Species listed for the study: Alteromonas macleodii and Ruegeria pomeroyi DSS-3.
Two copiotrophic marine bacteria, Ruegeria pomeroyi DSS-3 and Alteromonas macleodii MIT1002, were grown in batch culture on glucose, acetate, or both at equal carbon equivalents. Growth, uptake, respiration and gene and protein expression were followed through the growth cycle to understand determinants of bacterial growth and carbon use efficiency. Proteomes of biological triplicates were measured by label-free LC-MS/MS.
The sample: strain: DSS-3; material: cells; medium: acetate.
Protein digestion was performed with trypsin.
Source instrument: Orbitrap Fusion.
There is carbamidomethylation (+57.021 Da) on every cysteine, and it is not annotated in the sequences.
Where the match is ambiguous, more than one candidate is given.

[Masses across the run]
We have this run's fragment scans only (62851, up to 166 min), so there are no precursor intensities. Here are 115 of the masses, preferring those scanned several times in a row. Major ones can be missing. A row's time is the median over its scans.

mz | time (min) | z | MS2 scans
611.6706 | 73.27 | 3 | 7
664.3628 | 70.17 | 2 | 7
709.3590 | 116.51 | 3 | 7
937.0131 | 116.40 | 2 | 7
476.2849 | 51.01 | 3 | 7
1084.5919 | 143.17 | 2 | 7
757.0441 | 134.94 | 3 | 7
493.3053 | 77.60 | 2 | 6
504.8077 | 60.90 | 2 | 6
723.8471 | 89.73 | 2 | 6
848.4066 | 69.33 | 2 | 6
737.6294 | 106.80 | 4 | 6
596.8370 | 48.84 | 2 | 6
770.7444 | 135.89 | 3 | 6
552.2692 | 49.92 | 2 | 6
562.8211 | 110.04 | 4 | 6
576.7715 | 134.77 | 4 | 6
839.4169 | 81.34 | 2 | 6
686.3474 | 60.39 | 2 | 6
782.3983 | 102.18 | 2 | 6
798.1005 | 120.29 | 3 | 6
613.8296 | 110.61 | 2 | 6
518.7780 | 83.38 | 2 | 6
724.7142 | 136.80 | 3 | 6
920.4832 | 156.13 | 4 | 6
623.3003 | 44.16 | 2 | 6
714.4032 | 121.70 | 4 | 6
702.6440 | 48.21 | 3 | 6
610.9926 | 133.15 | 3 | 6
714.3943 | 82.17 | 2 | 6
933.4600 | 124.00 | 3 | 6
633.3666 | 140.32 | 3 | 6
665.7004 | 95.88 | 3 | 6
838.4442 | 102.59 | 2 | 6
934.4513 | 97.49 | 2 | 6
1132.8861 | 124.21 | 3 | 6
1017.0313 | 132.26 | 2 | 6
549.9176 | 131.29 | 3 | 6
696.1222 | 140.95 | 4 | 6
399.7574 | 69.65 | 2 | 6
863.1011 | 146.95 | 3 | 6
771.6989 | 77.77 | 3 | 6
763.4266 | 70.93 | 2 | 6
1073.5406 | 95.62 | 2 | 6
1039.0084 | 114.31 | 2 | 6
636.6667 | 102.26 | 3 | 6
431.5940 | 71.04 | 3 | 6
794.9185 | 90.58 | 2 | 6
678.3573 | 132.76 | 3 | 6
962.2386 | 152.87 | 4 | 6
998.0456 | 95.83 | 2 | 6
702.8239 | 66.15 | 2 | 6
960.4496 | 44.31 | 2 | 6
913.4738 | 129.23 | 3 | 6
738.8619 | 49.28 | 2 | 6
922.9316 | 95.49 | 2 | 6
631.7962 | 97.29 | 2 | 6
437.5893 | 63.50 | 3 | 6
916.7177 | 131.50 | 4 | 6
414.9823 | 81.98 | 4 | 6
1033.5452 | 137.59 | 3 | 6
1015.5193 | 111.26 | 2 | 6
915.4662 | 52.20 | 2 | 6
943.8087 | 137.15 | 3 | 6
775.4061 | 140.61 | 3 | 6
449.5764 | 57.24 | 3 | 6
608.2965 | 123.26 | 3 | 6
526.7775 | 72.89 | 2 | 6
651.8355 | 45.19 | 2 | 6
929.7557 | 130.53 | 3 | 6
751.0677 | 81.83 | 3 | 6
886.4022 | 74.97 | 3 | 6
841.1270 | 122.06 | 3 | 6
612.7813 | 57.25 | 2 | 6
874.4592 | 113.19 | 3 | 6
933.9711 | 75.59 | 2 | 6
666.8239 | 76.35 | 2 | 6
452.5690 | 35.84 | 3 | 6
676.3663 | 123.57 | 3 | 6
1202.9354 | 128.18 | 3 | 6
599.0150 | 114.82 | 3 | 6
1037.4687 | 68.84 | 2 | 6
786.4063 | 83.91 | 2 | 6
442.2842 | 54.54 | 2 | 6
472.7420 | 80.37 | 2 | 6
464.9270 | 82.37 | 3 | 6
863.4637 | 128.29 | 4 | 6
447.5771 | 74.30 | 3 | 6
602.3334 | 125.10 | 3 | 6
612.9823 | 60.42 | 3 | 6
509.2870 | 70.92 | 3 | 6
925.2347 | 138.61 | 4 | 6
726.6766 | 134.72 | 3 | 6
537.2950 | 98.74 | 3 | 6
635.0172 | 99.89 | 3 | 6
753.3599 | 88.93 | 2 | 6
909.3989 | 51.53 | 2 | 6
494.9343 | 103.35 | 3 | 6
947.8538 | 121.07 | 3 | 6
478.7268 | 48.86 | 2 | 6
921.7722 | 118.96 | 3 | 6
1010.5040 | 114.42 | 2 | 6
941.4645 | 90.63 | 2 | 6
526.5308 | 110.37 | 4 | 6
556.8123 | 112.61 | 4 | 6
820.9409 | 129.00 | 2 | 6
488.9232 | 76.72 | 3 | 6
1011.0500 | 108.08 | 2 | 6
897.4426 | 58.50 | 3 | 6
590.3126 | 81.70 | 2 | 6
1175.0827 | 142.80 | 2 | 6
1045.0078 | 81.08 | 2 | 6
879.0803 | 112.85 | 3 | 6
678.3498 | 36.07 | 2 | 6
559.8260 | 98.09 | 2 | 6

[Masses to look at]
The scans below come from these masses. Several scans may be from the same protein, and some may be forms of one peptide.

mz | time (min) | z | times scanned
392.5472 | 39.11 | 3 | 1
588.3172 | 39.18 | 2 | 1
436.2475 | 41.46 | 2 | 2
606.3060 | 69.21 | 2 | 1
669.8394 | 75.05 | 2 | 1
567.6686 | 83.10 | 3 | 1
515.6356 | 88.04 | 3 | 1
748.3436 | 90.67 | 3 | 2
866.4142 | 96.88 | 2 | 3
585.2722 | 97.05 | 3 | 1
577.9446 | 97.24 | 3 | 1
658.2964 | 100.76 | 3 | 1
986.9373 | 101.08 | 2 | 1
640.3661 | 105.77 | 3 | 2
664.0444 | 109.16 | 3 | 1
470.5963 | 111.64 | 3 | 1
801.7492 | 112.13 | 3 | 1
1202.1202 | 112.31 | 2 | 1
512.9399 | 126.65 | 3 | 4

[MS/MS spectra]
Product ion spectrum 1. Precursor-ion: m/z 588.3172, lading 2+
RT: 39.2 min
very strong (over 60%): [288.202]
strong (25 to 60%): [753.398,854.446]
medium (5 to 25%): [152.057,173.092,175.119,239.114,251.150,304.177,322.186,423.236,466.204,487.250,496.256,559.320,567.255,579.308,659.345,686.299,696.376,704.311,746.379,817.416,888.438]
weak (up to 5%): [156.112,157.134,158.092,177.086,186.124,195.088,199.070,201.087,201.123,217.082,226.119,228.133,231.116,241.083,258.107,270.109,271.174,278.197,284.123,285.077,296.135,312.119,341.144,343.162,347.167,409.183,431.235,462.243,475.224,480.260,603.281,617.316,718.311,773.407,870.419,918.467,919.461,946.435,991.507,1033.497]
Identified fragments:
* 175.119 = y1+ +R
* 288.202 = y2+ +I
* 559.320 = y5+ +GVD
* 696.376 = y6+ +H
* 753.398 = y7+ +G
* 854.446 = y8+ +T
* 991.507 = y9+ +H
* 496.256 = y9++
* 322.186 = b3+ +ALH
* 423.236 = b4+ +T
* 480.260 = b5+ +G
* 617.316 = b6+ +H
* 773.407 = b8+ +GV
* 888.438 = b9+ +D
* 158.092 = y1-NH3+
* 271.174 = y2-NH3+
* 487.250 = y9-H2O++
* 304.177 = b3-H2O+
* 462.243 = b5-H2O+
* 870.419 = b9-H2O+
* 157.134 = a2+
* 579.308 = precursor-H2O++
* 195.088 = internal GH
* 239.114 = internal HT
* 251.150 = internal LH
* 296.135 = internal HTG
* 409.183 = internal HGVD
Interpretation: ALHTGHGVDIR (prob. 99%)
Another precursor seems to contribute: AADTASAIQGDR (2+), giving b3+ 258.107, y3+ 347.167, y4+ 475.224, y6+ 659.345, y7+ 746.379, y8+ 817.416, y9+ 918.467, y10+ 1033.497

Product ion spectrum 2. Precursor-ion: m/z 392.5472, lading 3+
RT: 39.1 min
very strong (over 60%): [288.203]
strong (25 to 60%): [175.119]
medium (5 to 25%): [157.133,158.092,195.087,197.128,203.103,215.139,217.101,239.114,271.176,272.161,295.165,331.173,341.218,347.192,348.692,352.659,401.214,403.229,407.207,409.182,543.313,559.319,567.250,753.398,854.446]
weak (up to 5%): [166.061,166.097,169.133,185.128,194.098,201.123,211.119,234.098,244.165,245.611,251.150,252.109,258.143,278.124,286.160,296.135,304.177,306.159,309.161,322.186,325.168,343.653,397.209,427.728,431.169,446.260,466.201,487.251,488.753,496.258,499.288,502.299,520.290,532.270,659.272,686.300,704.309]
Same neutral mass as scan 1, at another charge and at about the same time. Recurring here: that scan's b3+, y1+, y2+, y5+, y7+, y8+ and y9++.
Identified fragments:
* 175.119 = y1+ +R
* 288.203 = y2+ +I
* 403.229 = y3+ +D
* 502.299 = y4+ +V
* 559.319 = y5+ +G
* 348.692 = y6++ +H
* 753.398 = y7+ +G
* 854.446 = y8+ +T
* 427.728 = y8++
* 496.258 = y9++ +H
* 331.173 = y9+++
* 185.128 = b2+ +AL
* 322.186 = b3+ +H
* 309.161 = b6++ +TGH
* 158.092 = y1-NH3+
* 271.176 = y2-NH3+
* 487.251 = y9-H2O++
* 304.177 = b3-H2O+
* 157.133 = a2+
* 195.087 = internal GH
* 211.119 = internal HT-CO
* 239.114 = internal HT
* 251.150 = internal LH
* 252.109 = internal GHG
* 278.124 = internal HTG-H2O
* 296.135 = internal HTG
* 409.182 = internal HGVD
Interpretation: ALHTGHGVDIR (prob. 99%)

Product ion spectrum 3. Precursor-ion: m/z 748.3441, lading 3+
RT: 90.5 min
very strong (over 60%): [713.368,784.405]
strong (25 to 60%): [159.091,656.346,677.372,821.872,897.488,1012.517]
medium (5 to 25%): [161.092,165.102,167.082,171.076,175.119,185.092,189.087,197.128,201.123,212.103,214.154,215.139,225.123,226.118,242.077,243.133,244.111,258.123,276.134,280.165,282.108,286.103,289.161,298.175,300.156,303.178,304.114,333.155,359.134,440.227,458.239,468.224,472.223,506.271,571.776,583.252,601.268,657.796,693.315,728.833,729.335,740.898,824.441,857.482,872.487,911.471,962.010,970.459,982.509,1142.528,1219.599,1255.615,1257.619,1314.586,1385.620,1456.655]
Identified fragments:
* 175.119 = y1+ +R
* 289.161 = y3+ +GG
* 677.372 = y6+ +PYK
* 824.441 = y7+ +F
* 911.471 = y8+ +S
* 982.509 = y9+ +A
* 1142.528 = y10+ +C
* 571.776 = y10++
* 1314.586 = y12+ +GD
* 657.796 = y12++
* 1385.620 = y13+ +A
* 693.315 = y13++
* 1456.655 = y14+ +A
* 728.833 = y14++
* 821.872 = y15++ +W
* 970.459 = y18++ +PSI
* 189.087 = b2+ +TS
* 304.114 = b3+ +D
* 171.076 = b2-H2O+
* 286.103 = b3-H2O+
* 161.092 = a2+
* 280.165 = internal PSI-H2O
* 298.175 = internal PSI
* 458.239 = internal SIWA
* 159.091 = Imm-W
* 729.335 = y14++ isotope
Interpretation: TSDPSIWAAGDCASFPYKGGR (prob. 99%)

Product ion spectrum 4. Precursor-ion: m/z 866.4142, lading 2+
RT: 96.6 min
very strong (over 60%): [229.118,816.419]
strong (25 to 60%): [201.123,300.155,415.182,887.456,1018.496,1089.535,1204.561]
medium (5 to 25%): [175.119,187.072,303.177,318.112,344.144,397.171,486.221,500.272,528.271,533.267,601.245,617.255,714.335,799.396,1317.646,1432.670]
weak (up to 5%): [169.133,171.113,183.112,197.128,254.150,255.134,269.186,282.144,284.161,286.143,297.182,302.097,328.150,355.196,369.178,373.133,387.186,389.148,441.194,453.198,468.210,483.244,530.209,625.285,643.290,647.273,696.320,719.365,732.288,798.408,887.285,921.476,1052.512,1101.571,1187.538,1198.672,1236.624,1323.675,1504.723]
Identified fragments:
* 175.119 = y1+ +R
* 303.177 = y3+ +GA
* 533.267 = y5+ +TE
* 719.365 = y7+ +SV
* 816.419 = y8+ +P
* 887.456 = y9+ +A
* 1018.496 = y10+ +M
* 1089.535 = y11+ +A
* 1204.561 = y12+ +D
* 1317.646 = y13+ +I
* 1432.670 = y14+ +D
* 229.118 = b2+ +DL
* 300.155 = b3+ +A
* 415.182 = b4+ +D
* 528.271 = b5+ +I
* 643.290 = b6+ +D
* 714.335 = b7+ +A
* 798.408 = y8-H2O+
* 799.396 = y8-NH3+
* 1187.538 = y12-NH3+
* 282.144 = b3-H2O+
* 397.171 = b4-H2O+
* 625.285 = b6-H2O+
* 696.320 = b7-H2O+
* 201.123 = a2+
* 387.186 = a4+
* 500.272 = a5+
* 187.072 = internal AD
* 284.161 = internal PSV
* 318.112 = internal DAM
* 344.144 = internal DID
* 355.196 = internal APSV
* 389.148 = internal DAMA
Interpretation: DLADIDAMAPSVTEGAR (prob. 99%)

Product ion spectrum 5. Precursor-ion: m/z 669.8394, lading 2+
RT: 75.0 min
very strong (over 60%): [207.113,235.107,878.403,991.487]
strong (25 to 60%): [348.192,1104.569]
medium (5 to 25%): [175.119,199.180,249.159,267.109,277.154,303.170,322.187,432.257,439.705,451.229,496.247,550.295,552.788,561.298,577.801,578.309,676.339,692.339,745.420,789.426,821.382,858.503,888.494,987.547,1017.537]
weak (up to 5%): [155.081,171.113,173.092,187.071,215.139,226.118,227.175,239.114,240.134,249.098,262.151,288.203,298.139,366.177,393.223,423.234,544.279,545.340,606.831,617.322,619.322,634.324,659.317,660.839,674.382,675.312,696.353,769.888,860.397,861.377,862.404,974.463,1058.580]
Identified fragments:
* 175.119 = y1+ +R
* 432.257 = y3+ +KE
* 561.298 = y4+ +E
* 692.339 = y5+ +M
* 821.382 = y6+ +E
* 878.403 = y7+ +G
* 439.705 = y7++
* 991.487 = y8+ +L
* 496.247 = y8++
* 1104.569 = y9+ +L
* 552.788 = y9++
* 634.324 = y10++ +Y
* 235.107 = b2+ +AY
* 348.192 = b3+ +L
* 675.312 = y5-NH3+
* 860.397 = y7-H2O+
* 861.377 = y7-NH3+
* 974.463 = y8-NH3+
* 207.113 = a2+
* 660.839 = precursor-H2O++
* 171.113 = internal LG
* 187.071 = internal GE
* 199.180 = internal LL-CO
* 227.175 = internal LL
* 249.159 = internal YL-CO
* 277.154 = internal YL
Interpretation: AYLLGEMEKER (prob. 99%)

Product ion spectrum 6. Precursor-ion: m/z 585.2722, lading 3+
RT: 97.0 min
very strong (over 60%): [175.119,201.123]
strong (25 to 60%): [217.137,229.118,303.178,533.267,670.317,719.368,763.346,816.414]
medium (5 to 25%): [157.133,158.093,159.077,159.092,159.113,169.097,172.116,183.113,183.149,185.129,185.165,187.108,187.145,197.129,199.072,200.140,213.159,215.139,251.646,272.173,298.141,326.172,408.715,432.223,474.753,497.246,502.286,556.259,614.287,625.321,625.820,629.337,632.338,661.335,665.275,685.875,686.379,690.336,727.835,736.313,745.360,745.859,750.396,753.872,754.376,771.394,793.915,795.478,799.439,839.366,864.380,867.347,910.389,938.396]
Relative to scan 4, this peptide measures about 21.98 Da heavier. The peaks in common include that scan's b2+, y1+, y3+, y5+, y7+ and y8+. Shifted by that mass: that scan's b6+ to 665.275, b7+ to 736.313.
Identified fragments:
* 175.119 = y1+ +R
* 303.178 = y3+ +GA
* 432.223 = y4+ +E
* 533.267 = y5+ +T
* 632.338 = y6+ +V
* 719.368 = y7+ +S
* 816.414 = y8+ +P
* 408.715 = y8++
* 670.317 = y13++
* 727.835 = y14++ +D
* 763.346 = y15++ +A
* 229.118 = b2+ +DL
* 665.275 = b6+
* 736.313 = b7+ +A
* 867.347 = b8+ +M
* 938.396 = b9+ +A
* 158.093 = y1-NH3+
* 201.123 = a2+
* 910.389 = a9+
* 157.133 = internal LA-CO
* 159.113 = internal SV-CO
* 169.097 = internal AP
* 185.129 = internal LA
* 187.108 = internal SV
Interpretation: DLADIDAMAPSVTEGAR + a sodium ion in place of a proton (+21.982 Da) (site open) (prob. 90%)

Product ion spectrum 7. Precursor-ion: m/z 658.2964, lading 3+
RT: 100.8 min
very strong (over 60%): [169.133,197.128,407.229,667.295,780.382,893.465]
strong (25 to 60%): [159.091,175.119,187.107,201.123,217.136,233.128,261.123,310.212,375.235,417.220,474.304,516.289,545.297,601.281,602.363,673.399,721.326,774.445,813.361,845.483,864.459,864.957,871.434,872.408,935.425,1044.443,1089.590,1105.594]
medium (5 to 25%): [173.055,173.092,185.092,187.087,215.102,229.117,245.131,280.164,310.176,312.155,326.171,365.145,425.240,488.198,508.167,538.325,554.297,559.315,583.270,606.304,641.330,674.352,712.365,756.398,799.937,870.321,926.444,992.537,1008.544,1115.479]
Compared with scan 3, the neutral mass is about 270.14 Da lighter. Moved by the same mass: that scan's y6+ to 407.229 (y3+ here), y7+ to 554.297 (y4+ here), y8+ to 641.330 (y5+ here), y9+ to 712.365 (y6+ here), y12+ to 1044.443 (y9+ here).
Identified fragments:
* 310.176 = y2+ +YK
* 407.229 = y3+ +P
* 554.297 = y4+ +F
* 641.330 = y5+ +S
* 712.365 = y6+ +A
* 1044.443 = y9+ +GDC
* 1115.479 = y10+ +A
* 488.198 = b5+
* 601.281 = b6+ +I
* 583.270 = b6-H2O+
* 159.091 = Imm-W
Interpretation: TSDPSIWAAGDCASFPYK (prob. 99%)

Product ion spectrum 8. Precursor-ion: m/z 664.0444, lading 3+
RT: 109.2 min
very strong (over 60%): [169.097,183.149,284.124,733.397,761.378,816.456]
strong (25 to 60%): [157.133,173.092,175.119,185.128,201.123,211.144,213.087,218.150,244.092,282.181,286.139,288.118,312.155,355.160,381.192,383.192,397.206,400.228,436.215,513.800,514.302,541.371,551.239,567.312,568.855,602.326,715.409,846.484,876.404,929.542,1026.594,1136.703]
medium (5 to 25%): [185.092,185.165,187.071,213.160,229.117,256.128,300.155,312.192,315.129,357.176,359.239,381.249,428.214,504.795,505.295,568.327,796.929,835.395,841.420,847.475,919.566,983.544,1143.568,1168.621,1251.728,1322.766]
Identified fragments:
* 218.150 = y2+ +KA
* 541.371 = y5+ +PLL
* 1136.703 = y11+
* 568.855 = y11++
* 1251.728 = y12+ +D
* 1322.766 = y13+ +A
* 173.092 = b2+ +TA
* 288.118 = b3+ +D
* 201.123 = y2-NH3+
Interpretation: TADPAIVADPAADLKPLLKA (prob. 90%)
Another precursor seems to contribute: AISELGIYPAVDPLDSSSR (3+), giving y1+ 175.119, b2+ 185.128, y4+ 436.215, y5+ 551.239, y7+ 761.378, y8+ 876.404, y11+ 1143.568

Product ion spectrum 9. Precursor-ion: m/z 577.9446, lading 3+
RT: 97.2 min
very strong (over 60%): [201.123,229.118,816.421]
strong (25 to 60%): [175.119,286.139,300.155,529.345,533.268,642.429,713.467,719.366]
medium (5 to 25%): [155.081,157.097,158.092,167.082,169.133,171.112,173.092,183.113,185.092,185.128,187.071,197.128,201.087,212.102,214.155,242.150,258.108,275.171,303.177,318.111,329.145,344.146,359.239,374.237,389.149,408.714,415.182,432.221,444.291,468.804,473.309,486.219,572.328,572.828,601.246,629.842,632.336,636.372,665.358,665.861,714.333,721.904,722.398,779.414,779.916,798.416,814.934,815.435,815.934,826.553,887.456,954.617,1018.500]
Same neutral mass as scan 4, in a different charge state. Recurring here: scan 4's b7+, y1+, y3+, y5+, y7+, y8+, y9+ and y10+.
Identified fragments:
* 175.119 = y1+ +R
* 303.177 = y3+ +GA
* 432.221 = y4+ +E
* 533.268 = y5+ +T
* 632.336 = y6+ +V
* 719.366 = y7+ +S
* 816.421 = y8+ +P
* 408.714 = y8++
* 887.456 = y9+ +A
* 1018.500 = y10+ +M
* 229.118 = b2+ +DL
* 300.155 = b3+ +A
* 415.182 = b4+ +D
* 714.333 = b7+ +IDA
* 158.092 = y1-NH3+
* 798.416 = y8-H2O+
* 201.123 = a2+
* 157.097 = internal PS-CO
* 167.082 = internal PS-H2O
* 185.092 = internal PS
* 185.128 = internal LA
* 187.071 = internal AD
* 258.108 = internal EGA
* 318.111 = internal DAM
* 344.146 = internal DID
* 389.149 = internal DAMA
Interpretation: DLADIDAMAPSVTEGAR (prob. 99%)
Another precursor seems to contribute: AEQLALGIALR (2+), giving b2+ 201.087, b3+ 329.145, y3+ 359.239, y5+ 529.345, y6+ 642.429, y7+ 713.467, y8+ 826.553

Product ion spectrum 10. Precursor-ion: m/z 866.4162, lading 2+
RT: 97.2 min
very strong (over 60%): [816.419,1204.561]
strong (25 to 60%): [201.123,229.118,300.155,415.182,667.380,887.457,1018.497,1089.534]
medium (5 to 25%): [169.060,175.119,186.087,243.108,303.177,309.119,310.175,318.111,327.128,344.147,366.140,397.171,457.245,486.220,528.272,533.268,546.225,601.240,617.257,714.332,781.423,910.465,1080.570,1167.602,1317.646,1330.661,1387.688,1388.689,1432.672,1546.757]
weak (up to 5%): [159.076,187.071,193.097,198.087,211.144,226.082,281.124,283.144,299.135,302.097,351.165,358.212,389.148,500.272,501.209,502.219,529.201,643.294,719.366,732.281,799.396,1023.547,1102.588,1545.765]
The same precursor as scan 4. The peaks in common include that scan's y7+, y8+, y9+, y10+, y11+, y12+, y13+ and y14+.
Identified fragments:
* 175.119 = y1+ +R
* 303.177 = y3+ +GA
* 533.268 = y5+ +TE
* 719.366 = y7+ +SV
* 816.419 = y8+ +P
* 887.457 = y9+ +A
* 1018.497 = y10+ +M
* 1089.534 = y11+ +A
* 1204.561 = y12+ +D
* 1317.646 = y13+ +I
* 1432.672 = y14+ +D
* 229.118 = b2+ +DL
* 300.155 = b3+ +A
* 415.182 = b4+ +D
* 643.294 = b6+ +ID
* 714.332 = b7+ +A
* 799.396 = y8-NH3+
* 397.171 = b4-H2O+
* 201.123 = a2+
* 159.076 = internal AD-CO
* 187.071 = internal AD
* 318.111 = internal DAM
* 344.147 = internal DID
* 389.148 = internal DAMA
Interpretation: DLADIDAMAPSVTEGAR (prob. 99%)

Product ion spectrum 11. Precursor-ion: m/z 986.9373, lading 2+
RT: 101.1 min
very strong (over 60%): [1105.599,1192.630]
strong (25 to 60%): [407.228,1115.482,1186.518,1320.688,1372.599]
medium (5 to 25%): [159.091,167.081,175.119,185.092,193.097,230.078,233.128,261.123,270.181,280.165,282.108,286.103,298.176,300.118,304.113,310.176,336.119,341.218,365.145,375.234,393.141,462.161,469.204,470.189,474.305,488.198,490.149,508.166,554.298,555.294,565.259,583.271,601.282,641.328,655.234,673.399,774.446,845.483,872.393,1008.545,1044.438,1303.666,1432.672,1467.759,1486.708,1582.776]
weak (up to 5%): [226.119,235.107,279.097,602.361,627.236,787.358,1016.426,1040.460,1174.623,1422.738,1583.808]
Same neutral mass as scan 7, at another charge and at about the same time. The peaks in common include scan 7's b5+, b6+, y2+, y3+, y4+, y5+, y9+ and y10+.
Identified fragments:
* 310.176 = y2+ +YK
* 407.228 = y3+ +P
* 554.298 = y4+ +F
* 641.328 = y5+ +S
* 872.393 = y7+ +CA
* 1044.438 = y9+ +GD
* 1115.482 = y10+ +A
* 1186.518 = y11+ +A
* 1372.599 = y12+ +W
* 304.113 = b3+ +TSD
* 488.198 = b5+ +PS
* 601.282 = b6+ +I
* 787.358 = b7+ +W
* 286.103 = b3-H2O+
* 470.189 = b5-H2O+
* 583.271 = b6-H2O+
* 280.165 = internal PSI-H2O
* 282.108 = internal SDP-H2O
* 298.176 = internal PSI
* 300.118 = internal SDP
* 555.294 = internal PSIWA
* 159.091 = Imm-W
Interpretation: TSDPSIWAAGDCASFPYK (prob. 99%)

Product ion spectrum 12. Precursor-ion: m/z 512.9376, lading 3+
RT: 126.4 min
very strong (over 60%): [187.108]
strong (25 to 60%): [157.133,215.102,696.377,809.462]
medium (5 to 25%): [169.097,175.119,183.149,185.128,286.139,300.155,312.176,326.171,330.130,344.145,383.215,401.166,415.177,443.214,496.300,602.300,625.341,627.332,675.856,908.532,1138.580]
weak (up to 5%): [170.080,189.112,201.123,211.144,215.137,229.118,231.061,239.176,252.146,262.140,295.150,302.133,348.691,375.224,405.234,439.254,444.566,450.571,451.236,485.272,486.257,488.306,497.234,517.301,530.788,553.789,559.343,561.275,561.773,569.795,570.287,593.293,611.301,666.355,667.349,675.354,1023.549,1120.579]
Identified fragments:
* 175.119 = y1+ +R
* 312.176 = y2+ +H
* 383.215 = y3+ +A
* 496.300 = y4+ +L
* 625.341 = y5+ +E
* 696.377 = y6+ +A
* 348.691 = y6++
* 809.462 = y7+ +L
* 405.234 = y7++
* 908.532 = y8+ +V
* 1023.549 = y9+ +D
* 1138.580 = y10+ +D
* 569.795 = y10++
* 215.102 = b2+ +DV
* 286.139 = b3+ +A
* 295.150 = y2-NH3+
* 1120.579 = y10-H2O+
* 561.275 = y10-NH3++
* 187.108 = a2+
* 157.133 = internal AL-CO
* 185.128 = internal AL
* 201.123 = internal LD-CO
* 229.118 = internal LD
* 231.061 = internal DD
* 300.155 = internal ALD
* 330.130 = internal DDV
* 344.145 = internal LDD
* 443.214 = internal LDDV
* 561.773 = y10-NH3++ isotope
Interpretation: DVALDDVLAELAHR (prob. 99%)

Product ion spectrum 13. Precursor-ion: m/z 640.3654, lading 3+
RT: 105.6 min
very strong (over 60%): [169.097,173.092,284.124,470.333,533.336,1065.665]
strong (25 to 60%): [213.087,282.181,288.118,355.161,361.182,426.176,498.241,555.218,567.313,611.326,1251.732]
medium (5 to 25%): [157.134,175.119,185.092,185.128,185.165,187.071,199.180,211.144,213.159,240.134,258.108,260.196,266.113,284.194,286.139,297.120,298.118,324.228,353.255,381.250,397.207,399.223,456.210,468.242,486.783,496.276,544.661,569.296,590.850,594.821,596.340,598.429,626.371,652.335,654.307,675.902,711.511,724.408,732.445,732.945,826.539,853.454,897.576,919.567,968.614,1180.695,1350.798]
Against scan 8, the neutral mass is about 71.04 Da lighter. Shared peaks include that scan's b2+ and b3+. Moved by the same mass, divided by the ion's charge: scan 8's y5+ to 470.333 (y4+ here), y11+ to 1065.665 (y10+ here), y11++ to 533.336 (y10++ here), y12+ to 1180.695 (y11+ here), y13+ to 1251.732 (y12+ here).
Identified fragments:
* 260.196 = y2+ +LK
* 470.333 = y4+ +PL
* 598.429 = y5+ +K
* 711.511 = y6+ +L
* 826.539 = y7+ +D
* 897.576 = y8+ +A
* 968.614 = y9+ +A
* 1065.665 = y10+ +P
* 533.336 = y10++
* 1180.695 = y11+ +D
* 590.850 = y11++
* 1251.732 = y12+ +A
* 626.371 = y12++
* 1350.798 = y13+ +V
* 675.902 = y13++
* 732.445 = y14++ +I
* 544.661 = y16+++ +PA
* 173.092 = b2+ +TA
* 288.118 = b3+ +D
* 456.210 = b5+ +PA
* 569.296 = b6+ +I
* 240.134 = internal PAA
* 258.108 = internal AAD
* 282.181 = internal PAI
* 284.124 = internal ADP
* 284.194 = internal AIV
* 286.139 = internal VAD
* 324.228 = internal PLL
* 355.161 = internal ADPA
* 381.250 = internal PAIV
* 397.207 = internal DPAI
* 399.223 = internal IVAD
* 468.242 = internal PAADL
* 567.313 = internal PAIVAD
* 596.340 = internal PAADLK
* 732.945 = y14++ isotope
Interpretation: TADPAIVADPAADLKPLLK (prob. 99%)

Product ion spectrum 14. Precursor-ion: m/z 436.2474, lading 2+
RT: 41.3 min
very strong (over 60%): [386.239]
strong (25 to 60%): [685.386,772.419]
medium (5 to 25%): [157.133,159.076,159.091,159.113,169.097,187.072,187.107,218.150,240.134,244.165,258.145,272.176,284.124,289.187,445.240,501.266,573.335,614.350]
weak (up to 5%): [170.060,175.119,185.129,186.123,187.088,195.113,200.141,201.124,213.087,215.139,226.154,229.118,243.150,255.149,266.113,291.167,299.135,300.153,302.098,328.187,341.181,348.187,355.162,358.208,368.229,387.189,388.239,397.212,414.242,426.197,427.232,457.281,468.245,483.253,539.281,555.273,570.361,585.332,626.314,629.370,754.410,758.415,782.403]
Identified fragments:
* 218.150 = y2+ +AK
* 289.187 = y3+ +A
* 386.239 = y4+ +P
* 501.266 = y5+ +D
* 614.350 = y6+ +I
* 685.386 = y7+ +A
* 772.419 = y8+ +S
* 187.107 = b2+ +VS
* 258.145 = b3+ +A
* 200.141 = y2-H2O+
* 201.124 = y2-NH3+
* 368.229 = y4-H2O+
* 483.253 = y5-H2O+
* 754.410 = y8-H2O+
* 169.097 = b2-H2O+
* 240.134 = b3-H2O+
* 468.245 = b5-H2O+
* 159.113 = a2+
* 157.133 = internal AI-CO
* 159.076 = internal SA
* 185.129 = internal AI
* 213.087 = internal DP
* 229.118 = internal ID
* 284.124 = internal DPA
* 300.153 = internal AID
* 355.162 = internal DPAA
* 387.189 = internal SAID
Interpretation: VSAIDPAAK (prob. 99%)

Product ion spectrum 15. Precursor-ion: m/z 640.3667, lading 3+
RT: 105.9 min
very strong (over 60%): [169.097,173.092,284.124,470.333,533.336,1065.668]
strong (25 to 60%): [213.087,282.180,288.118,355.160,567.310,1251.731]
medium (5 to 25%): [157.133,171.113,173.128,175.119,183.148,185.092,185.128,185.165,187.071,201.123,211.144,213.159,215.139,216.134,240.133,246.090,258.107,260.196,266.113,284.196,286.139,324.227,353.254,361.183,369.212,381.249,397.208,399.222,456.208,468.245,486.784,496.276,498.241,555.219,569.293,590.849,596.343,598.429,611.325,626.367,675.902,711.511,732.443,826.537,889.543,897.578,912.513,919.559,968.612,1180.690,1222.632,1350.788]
The same precursor as scan 13 and at about the same time. Recurring here: that scan's y10++, y11+, y11++, y12+, y12++, y13+, y13++ and y14++.
Identified fragments:
* 260.196 = y2+ +LK
* 470.333 = y4+ +PL
* 598.429 = y5+ +K
* 711.511 = y6+ +L
* 826.537 = y7+ +D
* 897.578 = y8+ +A
* 968.612 = y9+ +A
* 1065.668 = y10+ +P
* 533.336 = y10++
* 1180.690 = y11+ +D
* 590.849 = y11++
* 1251.731 = y12+ +A
* 626.367 = y12++
* 1350.788 = y13+ +V
* 675.902 = y13++
* 732.443 = y14++ +I
* 173.092 = b2+ +TA
* 288.118 = b3+ +D
* 456.208 = b5+ +PA
* 569.293 = b6+ +I
* 157.133 = internal AI-CO
* 169.097 = internal PA
* 171.113 = internal VA
* 183.148 = internal PL-CO
* 185.092 = internal DP-CO
* 185.128 = internal AI
* 185.165 = internal IV-CO
* 187.071 = internal AD
* 211.144 = internal PL
* 213.087 = internal DP
* 213.159 = internal IV
* 240.133 = internal PAA
* 258.107 = internal AAD
* 282.180 = internal PAI
* 284.124 = internal ADP
* 284.196 = internal AIV
* 286.139 = internal VAD
* 324.227 = internal PLL
* 355.160 = internal ADPA
* 381.249 = internal PAIV
* 397.208 = internal DPAI
* 399.222 = internal IVAD
* 468.245 = internal PAADL
* 567.310 = internal PAIVAD
* 596.343 = internal PAADLK
Interpretation: TADPAIVADPAADLKPLLK (prob. 99%)

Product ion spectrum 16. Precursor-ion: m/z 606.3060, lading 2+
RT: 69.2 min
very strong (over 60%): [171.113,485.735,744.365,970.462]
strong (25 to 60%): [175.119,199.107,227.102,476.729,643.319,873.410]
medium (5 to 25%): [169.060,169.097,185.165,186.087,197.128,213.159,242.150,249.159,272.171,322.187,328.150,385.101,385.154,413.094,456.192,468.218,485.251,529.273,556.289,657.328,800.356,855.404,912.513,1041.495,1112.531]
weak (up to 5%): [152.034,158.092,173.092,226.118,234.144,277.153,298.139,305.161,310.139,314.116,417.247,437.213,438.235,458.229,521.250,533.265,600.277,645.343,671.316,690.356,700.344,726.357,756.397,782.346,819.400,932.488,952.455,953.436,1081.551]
Identified fragments:
* 175.119 = y1+ +R
* 322.187 = y2+ +F
* 485.251 = y3+ +Y
* 556.289 = y4+ +A
* 643.319 = y5+ +S
* 744.365 = y6+ +T
* 873.410 = y7+ +E
* 437.213 = y7++
* 970.462 = y8+ +P
* 485.735 = y8++
* 1041.495 = y9+ +A
* 521.250 = y9++
* 1112.531 = y10+ +A
* 171.113 = b2+ +VA
* 242.150 = b3+ +A
* 158.092 = y1-NH3+
* 305.161 = y2-NH3+
* 468.218 = y3-NH3+
* 726.357 = y6-H2O+
* 855.404 = y7-H2O+
* 952.455 = y8-H2O+
* 953.436 = y8-NH3+
* 476.729 = y8-H2O++
* 169.097 = internal AP
* 199.107 = internal PE-CO
* 227.102 = internal PE
* 298.139 = internal APE
* 310.139 = internal PET-H2O
* 328.150 = internal PET
Interpretation: VAAPETSAYFR (prob. 99%)

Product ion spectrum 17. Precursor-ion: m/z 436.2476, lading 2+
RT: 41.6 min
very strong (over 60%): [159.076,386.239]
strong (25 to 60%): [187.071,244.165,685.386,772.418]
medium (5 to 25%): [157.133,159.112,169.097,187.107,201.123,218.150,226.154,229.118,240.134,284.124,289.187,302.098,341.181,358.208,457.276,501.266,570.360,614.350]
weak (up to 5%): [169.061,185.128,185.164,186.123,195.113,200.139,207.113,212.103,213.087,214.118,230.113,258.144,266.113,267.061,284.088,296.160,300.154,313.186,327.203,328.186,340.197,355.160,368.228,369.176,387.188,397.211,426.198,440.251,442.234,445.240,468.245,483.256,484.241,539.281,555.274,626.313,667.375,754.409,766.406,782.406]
Same precursor as scan 14 and at about the same time. Shared peaks include that scan's b3+, y2+, y3+, y4+, y5+, y6+, y7+ and y8+.
Identified fragments:
* 218.150 = y2+ +AK
* 289.187 = y3+ +A
* 386.239 = y4+ +P
* 501.266 = y5+ +D
* 614.350 = y6+ +I
* 685.386 = y7+ +A
* 772.418 = y8+ +S
* 187.107 = b2+ +VS
* 258.144 = b3+ +A
* 200.139 = y2-H2O+
* 201.123 = y2-NH3+
* 368.228 = y4-H2O+
* 483.256 = y5-H2O+
* 484.241 = y5-NH3+
* 667.375 = y7-H2O+
* 754.409 = y8-H2O+
* 169.097 = b2-H2O+
* 240.134 = b3-H2O+
* 468.245 = b5-H2O+
* 159.112 = a2+
* 157.133 = internal AI-CO
* 159.076 = internal SA
* 185.128 = internal AI
* 213.087 = internal DP
* 229.118 = internal ID
* 284.124 = internal DPA
* 300.154 = internal AID
* 355.160 = internal DPAA
* 387.188 = internal SAID
Interpretation: VSAIDPAAK (prob. 99%)
Another precursor seems to contribute: DADLVNPK (2+), giving b2+ 187.071, y2+ 244.165, b3+ 302.098, y3+ 358.208, y4+ 457.276, y5+ 570.360

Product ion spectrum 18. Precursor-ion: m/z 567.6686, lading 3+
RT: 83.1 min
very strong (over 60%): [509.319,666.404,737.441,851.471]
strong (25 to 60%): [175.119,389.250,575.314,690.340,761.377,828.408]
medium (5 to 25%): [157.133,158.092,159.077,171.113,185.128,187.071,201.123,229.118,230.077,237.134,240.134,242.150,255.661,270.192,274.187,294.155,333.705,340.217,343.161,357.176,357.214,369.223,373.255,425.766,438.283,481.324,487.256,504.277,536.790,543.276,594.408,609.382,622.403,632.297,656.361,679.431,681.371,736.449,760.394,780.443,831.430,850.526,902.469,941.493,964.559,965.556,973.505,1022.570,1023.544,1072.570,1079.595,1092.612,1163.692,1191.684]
Identified fragments:
* 175.119 = y1+ +R
* 274.187 = y2+ +V
* 373.255 = y3+ +V
* 255.661 = y4++ +H
* 609.382 = y5+ +V
* 666.404 = y6+ +G
* 333.705 = y6++
* 737.441 = y7+ +A
* 369.223 = y7++
* 850.526 = y8+ +L
* 425.766 = y8++
* 965.556 = y9+ +D
* 1022.570 = y10+ +G
* 1079.595 = y11+ +G
* 270.192 = b2+ +RL
* 438.283 = b4+ +PA
* 509.319 = b5+ +A
* 622.403 = b6+ +I
* 679.431 = b7+ +G
* 340.217 = b7++
* 736.449 = b8+ +G
* 851.471 = b9+ +D
* 964.559 = b10+ +L
* 1092.612 = b12+ +AG
* 1191.684 = b13+ +V
* 158.092 = y1-NH3+
* 656.361 = b14-NH3++
* 481.324 = a5+
* 594.408 = a6+
* 1163.692 = a13+
* 157.133 = internal AI-CO
* 171.113 = internal IG
* 185.128 = internal AI
* 201.123 = internal DL-CO
* 229.118 = internal DL
* 230.077 = internal GGD
* 237.134 = internal VH
* 240.134 = internal PAA
* 242.150 = internal AIG
* 294.155 = internal GVH
* 343.161 = internal IGGD
* 357.176 = internal GDLA
Interpretation: RLPAAIGGDLAGVHVVR (prob. 99%)
Another precursor seems to contribute: KVEADLDGLADADTIR (3+), giving b3+ 357.214, y3+ 389.250, y4+ 504.277, b5+ 543.276, y5+ 575.314, y6+ 690.340, y7+ 761.377, b8+ 828.408, b9+ 941.493

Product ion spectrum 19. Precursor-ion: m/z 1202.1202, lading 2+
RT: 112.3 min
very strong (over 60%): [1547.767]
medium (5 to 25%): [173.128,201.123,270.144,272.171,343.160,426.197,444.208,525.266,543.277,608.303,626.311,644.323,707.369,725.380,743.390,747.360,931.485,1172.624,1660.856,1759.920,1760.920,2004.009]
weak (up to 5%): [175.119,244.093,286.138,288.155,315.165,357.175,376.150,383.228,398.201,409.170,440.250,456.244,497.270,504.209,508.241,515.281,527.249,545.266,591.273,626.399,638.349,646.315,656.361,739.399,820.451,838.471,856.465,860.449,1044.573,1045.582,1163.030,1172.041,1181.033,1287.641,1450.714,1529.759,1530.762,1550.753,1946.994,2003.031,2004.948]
Identified fragments:
* 175.119 = y1+ +R
* 272.171 = y2+ +P
* 545.266 = y5+ +GSE
* 646.315 = y6+ +T
* 747.360 = y7+ +T
* 860.449 = y8+ +L
* 931.485 = y9+ +A
* 1044.573 = y10+ +L
* 1172.624 = y11+ +Q
* 1287.641 = y12+ +D
* 1450.714 = y13+ +Y
* 1547.767 = y14+ +P
* 1660.856 = y15+ +I
* 1759.920 = y16+ +V
* 201.123 = b2+ +TV
* 288.155 = b3+ +S
* 515.281 = b6+ +LGG
* 644.323 = b7+ +E
* 743.390 = b8+ +V
* 2003.031 = b20+
* 1529.759 = y14-H2O+
* 270.144 = b3-H2O+
* 383.228 = b4-H2O+
* 440.250 = b5-H2O+
* 497.270 = b6-H2O+
* 626.311 = b7-H2O+
* 725.380 = b8-H2O+
* 838.471 = b9-H2O+
* 173.128 = a2+
* 244.093 = internal DQ
* 286.138 = internal GEV
* 315.165 = internal SLGG
* 343.160 = internal GGEV
* 357.175 = internal DQL
* 376.150 = internal PYD
* 504.209 = internal PYDQ
* 1045.582 = y10+ isotope
* 1530.762 = y14-H2O+ isotope
* 1760.920 = y16+ isotope
Interpretation: TVSLGGEVIPYDQLALTTGSEPR (prob. 99%)

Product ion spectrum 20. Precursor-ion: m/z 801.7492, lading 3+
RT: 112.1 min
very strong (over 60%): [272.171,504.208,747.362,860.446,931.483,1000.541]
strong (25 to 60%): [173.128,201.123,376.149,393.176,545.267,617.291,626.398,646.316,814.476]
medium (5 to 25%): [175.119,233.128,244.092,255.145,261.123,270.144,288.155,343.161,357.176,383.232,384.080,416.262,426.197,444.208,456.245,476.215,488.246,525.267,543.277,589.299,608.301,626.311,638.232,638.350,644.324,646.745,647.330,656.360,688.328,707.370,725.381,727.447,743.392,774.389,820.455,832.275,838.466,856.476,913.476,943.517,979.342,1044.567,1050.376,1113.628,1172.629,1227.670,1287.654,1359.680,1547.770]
The same neutral mass as scan 19, in a different charge state and at about the same time. Recurring here: that scan's y6+, y7+, y8+, y9+, y10+, y11+, y12+ and y14+.
Identified fragments:
* 175.119 = y1+ +R
* 272.171 = y2+ +P
* 488.246 = y4+ +SE
* 545.267 = y5+ +G
* 646.316 = y6+ +T
* 747.362 = y7+ +T
* 860.446 = y8+ +L
* 931.483 = y9+ +A
* 1044.567 = y10+ +L
* 1172.629 = y11+ +Q
* 1287.654 = y12+ +D
* 1547.770 = y14+ +PY
* 774.389 = y14++
* 201.123 = b2+ +TV
* 288.155 = b3+ +S
* 644.324 = b7+
* 743.392 = b8+ +V
* 856.476 = b9+ +I
* 1359.680 = b13+
* 255.145 = y2-NH3+
* 913.476 = y9-H2O+
* 270.144 = b3-H2O+
* 383.232 = b4-H2O+
* 626.311 = b7-H2O+
* 725.381 = b8-H2O+
* 838.466 = b9-H2O+
* 173.128 = a2+
* 233.128 = internal PY-CO
* 244.092 = internal DQ
* 261.123 = internal PY
* 343.161 = internal GGEV
* 357.176 = internal DQL
* 376.149 = internal PYD
* 504.208 = internal PYDQ
* 617.291 = internal PYDQL
* 688.328 = internal PYDQLA
Interpretation: TVSLGGEVIPYDQLALTTGSEPR (prob. 99%)

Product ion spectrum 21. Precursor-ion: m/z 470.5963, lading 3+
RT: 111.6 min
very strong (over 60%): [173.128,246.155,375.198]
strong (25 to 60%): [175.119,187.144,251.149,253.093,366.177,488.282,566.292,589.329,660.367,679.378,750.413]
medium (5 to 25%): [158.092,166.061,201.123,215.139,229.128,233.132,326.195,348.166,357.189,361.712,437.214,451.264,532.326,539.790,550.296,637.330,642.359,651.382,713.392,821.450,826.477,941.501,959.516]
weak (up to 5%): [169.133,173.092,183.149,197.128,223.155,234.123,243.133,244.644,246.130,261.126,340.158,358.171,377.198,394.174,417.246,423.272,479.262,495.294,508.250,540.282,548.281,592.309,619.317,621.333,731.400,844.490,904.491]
Identified fragments:
* 175.119 = y1+ +R
* 246.155 = y2+ +A
* 375.198 = y3+ +E
* 488.282 = y4+ +I
* 244.644 = y4++
* 589.329 = y5+ +T
* 660.367 = y6+ +A
* 731.400 = y7+ +A
* 844.490 = y8+ +L
* 959.516 = y9+ +D
* 201.123 = b2+ +SI
* 451.264 = b4+ +LH
* 566.292 = b5+ +D
* 679.378 = b6+ +L
* 750.413 = b7+ +A
* 821.450 = b8+ +A
* 158.092 = y1-NH3+
* 229.128 = y2-NH3+
* 357.189 = y3-H2O+
* 358.171 = y3-NH3+
* 642.359 = y6-H2O+
* 713.392 = y7-H2O+
* 826.477 = y8-H2O+
* 941.501 = y9-H2O+
* 540.282 = y10-NH3++
* 548.281 = b5-H2O+
* 904.491 = b9-H2O+
* 173.128 = a2+
* 423.272 = a4+
* 651.382 = a6+
* 173.092 = internal AT
* 187.144 = internal TI-CO
* 197.128 = internal TI-H2O
* 215.139 = internal TI
* 223.155 = internal LH-CO
* 243.133 = internal IE
* 251.149 = internal LH
* 253.093 = internal HD
* 366.177 = internal LHD
* 437.214 = internal HDLA
* 479.262 = internal ILHD
Interpretation: SILHDLAATIEAR (prob. 99%)

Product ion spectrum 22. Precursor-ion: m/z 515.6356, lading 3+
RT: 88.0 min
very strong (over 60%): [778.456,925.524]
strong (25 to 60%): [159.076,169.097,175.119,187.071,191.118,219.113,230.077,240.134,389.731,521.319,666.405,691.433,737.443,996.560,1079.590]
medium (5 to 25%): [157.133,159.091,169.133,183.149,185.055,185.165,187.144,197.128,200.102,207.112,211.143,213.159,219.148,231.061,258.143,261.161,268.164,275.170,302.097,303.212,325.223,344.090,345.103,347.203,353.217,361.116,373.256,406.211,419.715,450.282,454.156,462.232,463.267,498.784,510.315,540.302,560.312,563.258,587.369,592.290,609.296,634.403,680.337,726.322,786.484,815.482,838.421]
Against scan 18, the neutral mass is about 156.10 Da lighter. The peaks in common include scan 18's y1+, y3+, y6+, y7+ and y11+. Moved by the same mass: scan 18's b5+ to 353.217 (b4+ here).
Identified fragments:
* 175.119 = y1+ +R
* 373.256 = y3+ +VV
* 510.315 = y4+ +H
* 666.405 = y6+ +GV
* 737.443 = y7+ +A
* 1079.590 = y11+
* 540.302 = y11++
* 211.143 = b2+ +LP
* 353.217 = b4+ +AA
* 183.149 = a2+
* 325.223 = a4+
Interpretation: LPAAIGGDLAGVHVVR (prob. 99%)

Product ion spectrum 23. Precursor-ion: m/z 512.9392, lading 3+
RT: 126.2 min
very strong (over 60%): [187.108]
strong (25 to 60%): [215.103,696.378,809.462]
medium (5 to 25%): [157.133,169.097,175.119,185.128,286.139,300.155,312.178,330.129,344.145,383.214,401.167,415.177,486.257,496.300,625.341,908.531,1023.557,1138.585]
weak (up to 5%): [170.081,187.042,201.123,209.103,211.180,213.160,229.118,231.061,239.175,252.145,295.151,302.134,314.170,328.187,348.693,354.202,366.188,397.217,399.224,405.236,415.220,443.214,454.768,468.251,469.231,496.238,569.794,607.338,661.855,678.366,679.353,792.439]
Same precursor as scan 12 and at about the same time. The peaks in common include scan 12's y6+, y6++, y7+, y7++, y8+, y9+, y10+ and y10++.
Identified fragments:
* 175.119 = y1+ +R
* 312.178 = y2+ +H
* 383.214 = y3+ +A
* 496.300 = y4+ +L
* 625.341 = y5+ +E
* 696.378 = y6+ +A
* 348.693 = y6++
* 809.462 = y7+ +L
* 405.236 = y7++
* 908.531 = y8+ +V
* 454.768 = y8++
* 1023.557 = y9+ +D
* 1138.585 = y10+ +D
* 569.794 = y10++
* 661.855 = y12++ +AL
* 215.103 = b2+ +DV
* 286.139 = b3+ +A
* 399.224 = b4+ +L
* 295.151 = y2-NH3+
* 366.188 = y3-NH3+
* 678.366 = y6-H2O+
* 679.353 = y6-NH3+
* 792.439 = y7-NH3+
* 496.238 = b5-H2O+
* 187.108 = a2+
* 157.133 = internal AL-CO
* 185.128 = internal AL
* 201.123 = internal LD-CO
* 209.103 = internal AH
* 213.160 = internal VL
* 229.118 = internal LD
* 231.061 = internal DD
* 300.155 = internal ALD
* 314.170 = internal LAE
* 328.187 = internal DVL
* 330.129 = internal DDV
* 344.145 = internal LDD
* 443.214 = internal LDDV
Interpretation: DVALDDVLAELAHR (prob. 99%)

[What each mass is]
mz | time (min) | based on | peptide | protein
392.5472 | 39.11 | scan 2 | ALHTGHGVDIR | Pyridine nucleotide-disulfide oxidoreductase family protein (Q5LM27)
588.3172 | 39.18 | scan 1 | ALHTGHGVDIR | Pyridine nucleotide-disulfide oxidoreductase family protein (Q5LM27)
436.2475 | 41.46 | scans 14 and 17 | VSAIDPAAK | Pyridine nucleotide-disulfide oxidoreductase family protein (Q5LM27)
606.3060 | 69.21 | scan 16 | VAAPETSAYFR | Pyridine nucleotide-disulfide oxidoreductase family protein (Q5LM27)
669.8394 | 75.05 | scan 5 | AYLLGEMEKER | Pyridine nucleotide-disulfide oxidoreductase family protein (Q5LM27)
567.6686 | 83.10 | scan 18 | RLPAAIGGDLAGVHVVR | Pyridine nucleotide-disulfide oxidoreductase family protein (Q5LM27)
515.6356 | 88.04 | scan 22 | LPAAIGGDLAGVHVVR | Pyridine nucleotide-disulfide oxidoreductase family protein (Q5LM27)
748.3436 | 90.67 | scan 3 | TSDPSIWAAGDCASFPYKGGR | Pyridine nucleotide-disulfide oxidoreductase family protein (Q5LM27)
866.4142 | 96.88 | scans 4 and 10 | DLADIDAMAPSVTEGAR | Pyridine nucleotide-disulfide oxidoreductase family protein (Q5LM27)
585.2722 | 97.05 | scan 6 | DLADIDAMAPSVTEGAR with a sodium ion in place of a proton (+21.982 Da); the site is not settled | Pyridine nucleotide-disulfide oxidoreductase family protein (Q5LM27)
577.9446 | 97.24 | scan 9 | DLADIDAMAPSVTEGAR | Pyridine nucleotide-disulfide oxidoreductase family protein (Q5LM27)
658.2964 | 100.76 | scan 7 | TSDPSIWAAGDCASFPYK | Pyridine nucleotide-disulfide oxidoreductase family protein (Q5LM27)
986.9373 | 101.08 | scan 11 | TSDPSIWAAGDCASFPYK | Pyridine nucleotide-disulfide oxidoreductase family protein (Q5LM27)
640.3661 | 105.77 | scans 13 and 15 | TADPAIVADPAADLKPLLK | Pyridine nucleotide-disulfide oxidoreductase family protein (Q5LM27)
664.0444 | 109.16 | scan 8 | TADPAIVADPAADLKPLLKA | Pyridine nucleotide-disulfide oxidoreductase family protein (Q5LM27)
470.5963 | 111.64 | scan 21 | SILHDLAATIEAR | hisE
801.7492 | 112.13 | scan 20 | TVSLGGEVIPYDQLALTTGSEPR | Pyridine nucleotide-disulfide oxidoreductase family protein (Q5LM27)
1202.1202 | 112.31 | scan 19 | TVSLGGEVIPYDQLALTTGSEPR | Pyridine nucleotide-disulfide oxidoreductase family protein (Q5LM27)
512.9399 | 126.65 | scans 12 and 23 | DVALDDVLAELAHR | hisE

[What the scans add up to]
- Scans 1, 2, 3, 4, 5, 6, 7, 8, 9, 10, 11, 13, 14, 15, 16, 17, 18, 19, 20 and 22: 12 peptides of Pyridine nucleotide-disulfide oxidoreductase family protein (SPO3737, Q5LM27). These scans cover residues 48-58, 80-145, 182-203, 266-286 and 384-403 of its 403 residues.
- Scans 12, 21 and 23: 2 peptides of Phosphoribosyl-ATP pyrophosphatase (hisE, Q5LUA0). These scans cover residues 2-14 and 77-90 of its 105 residues.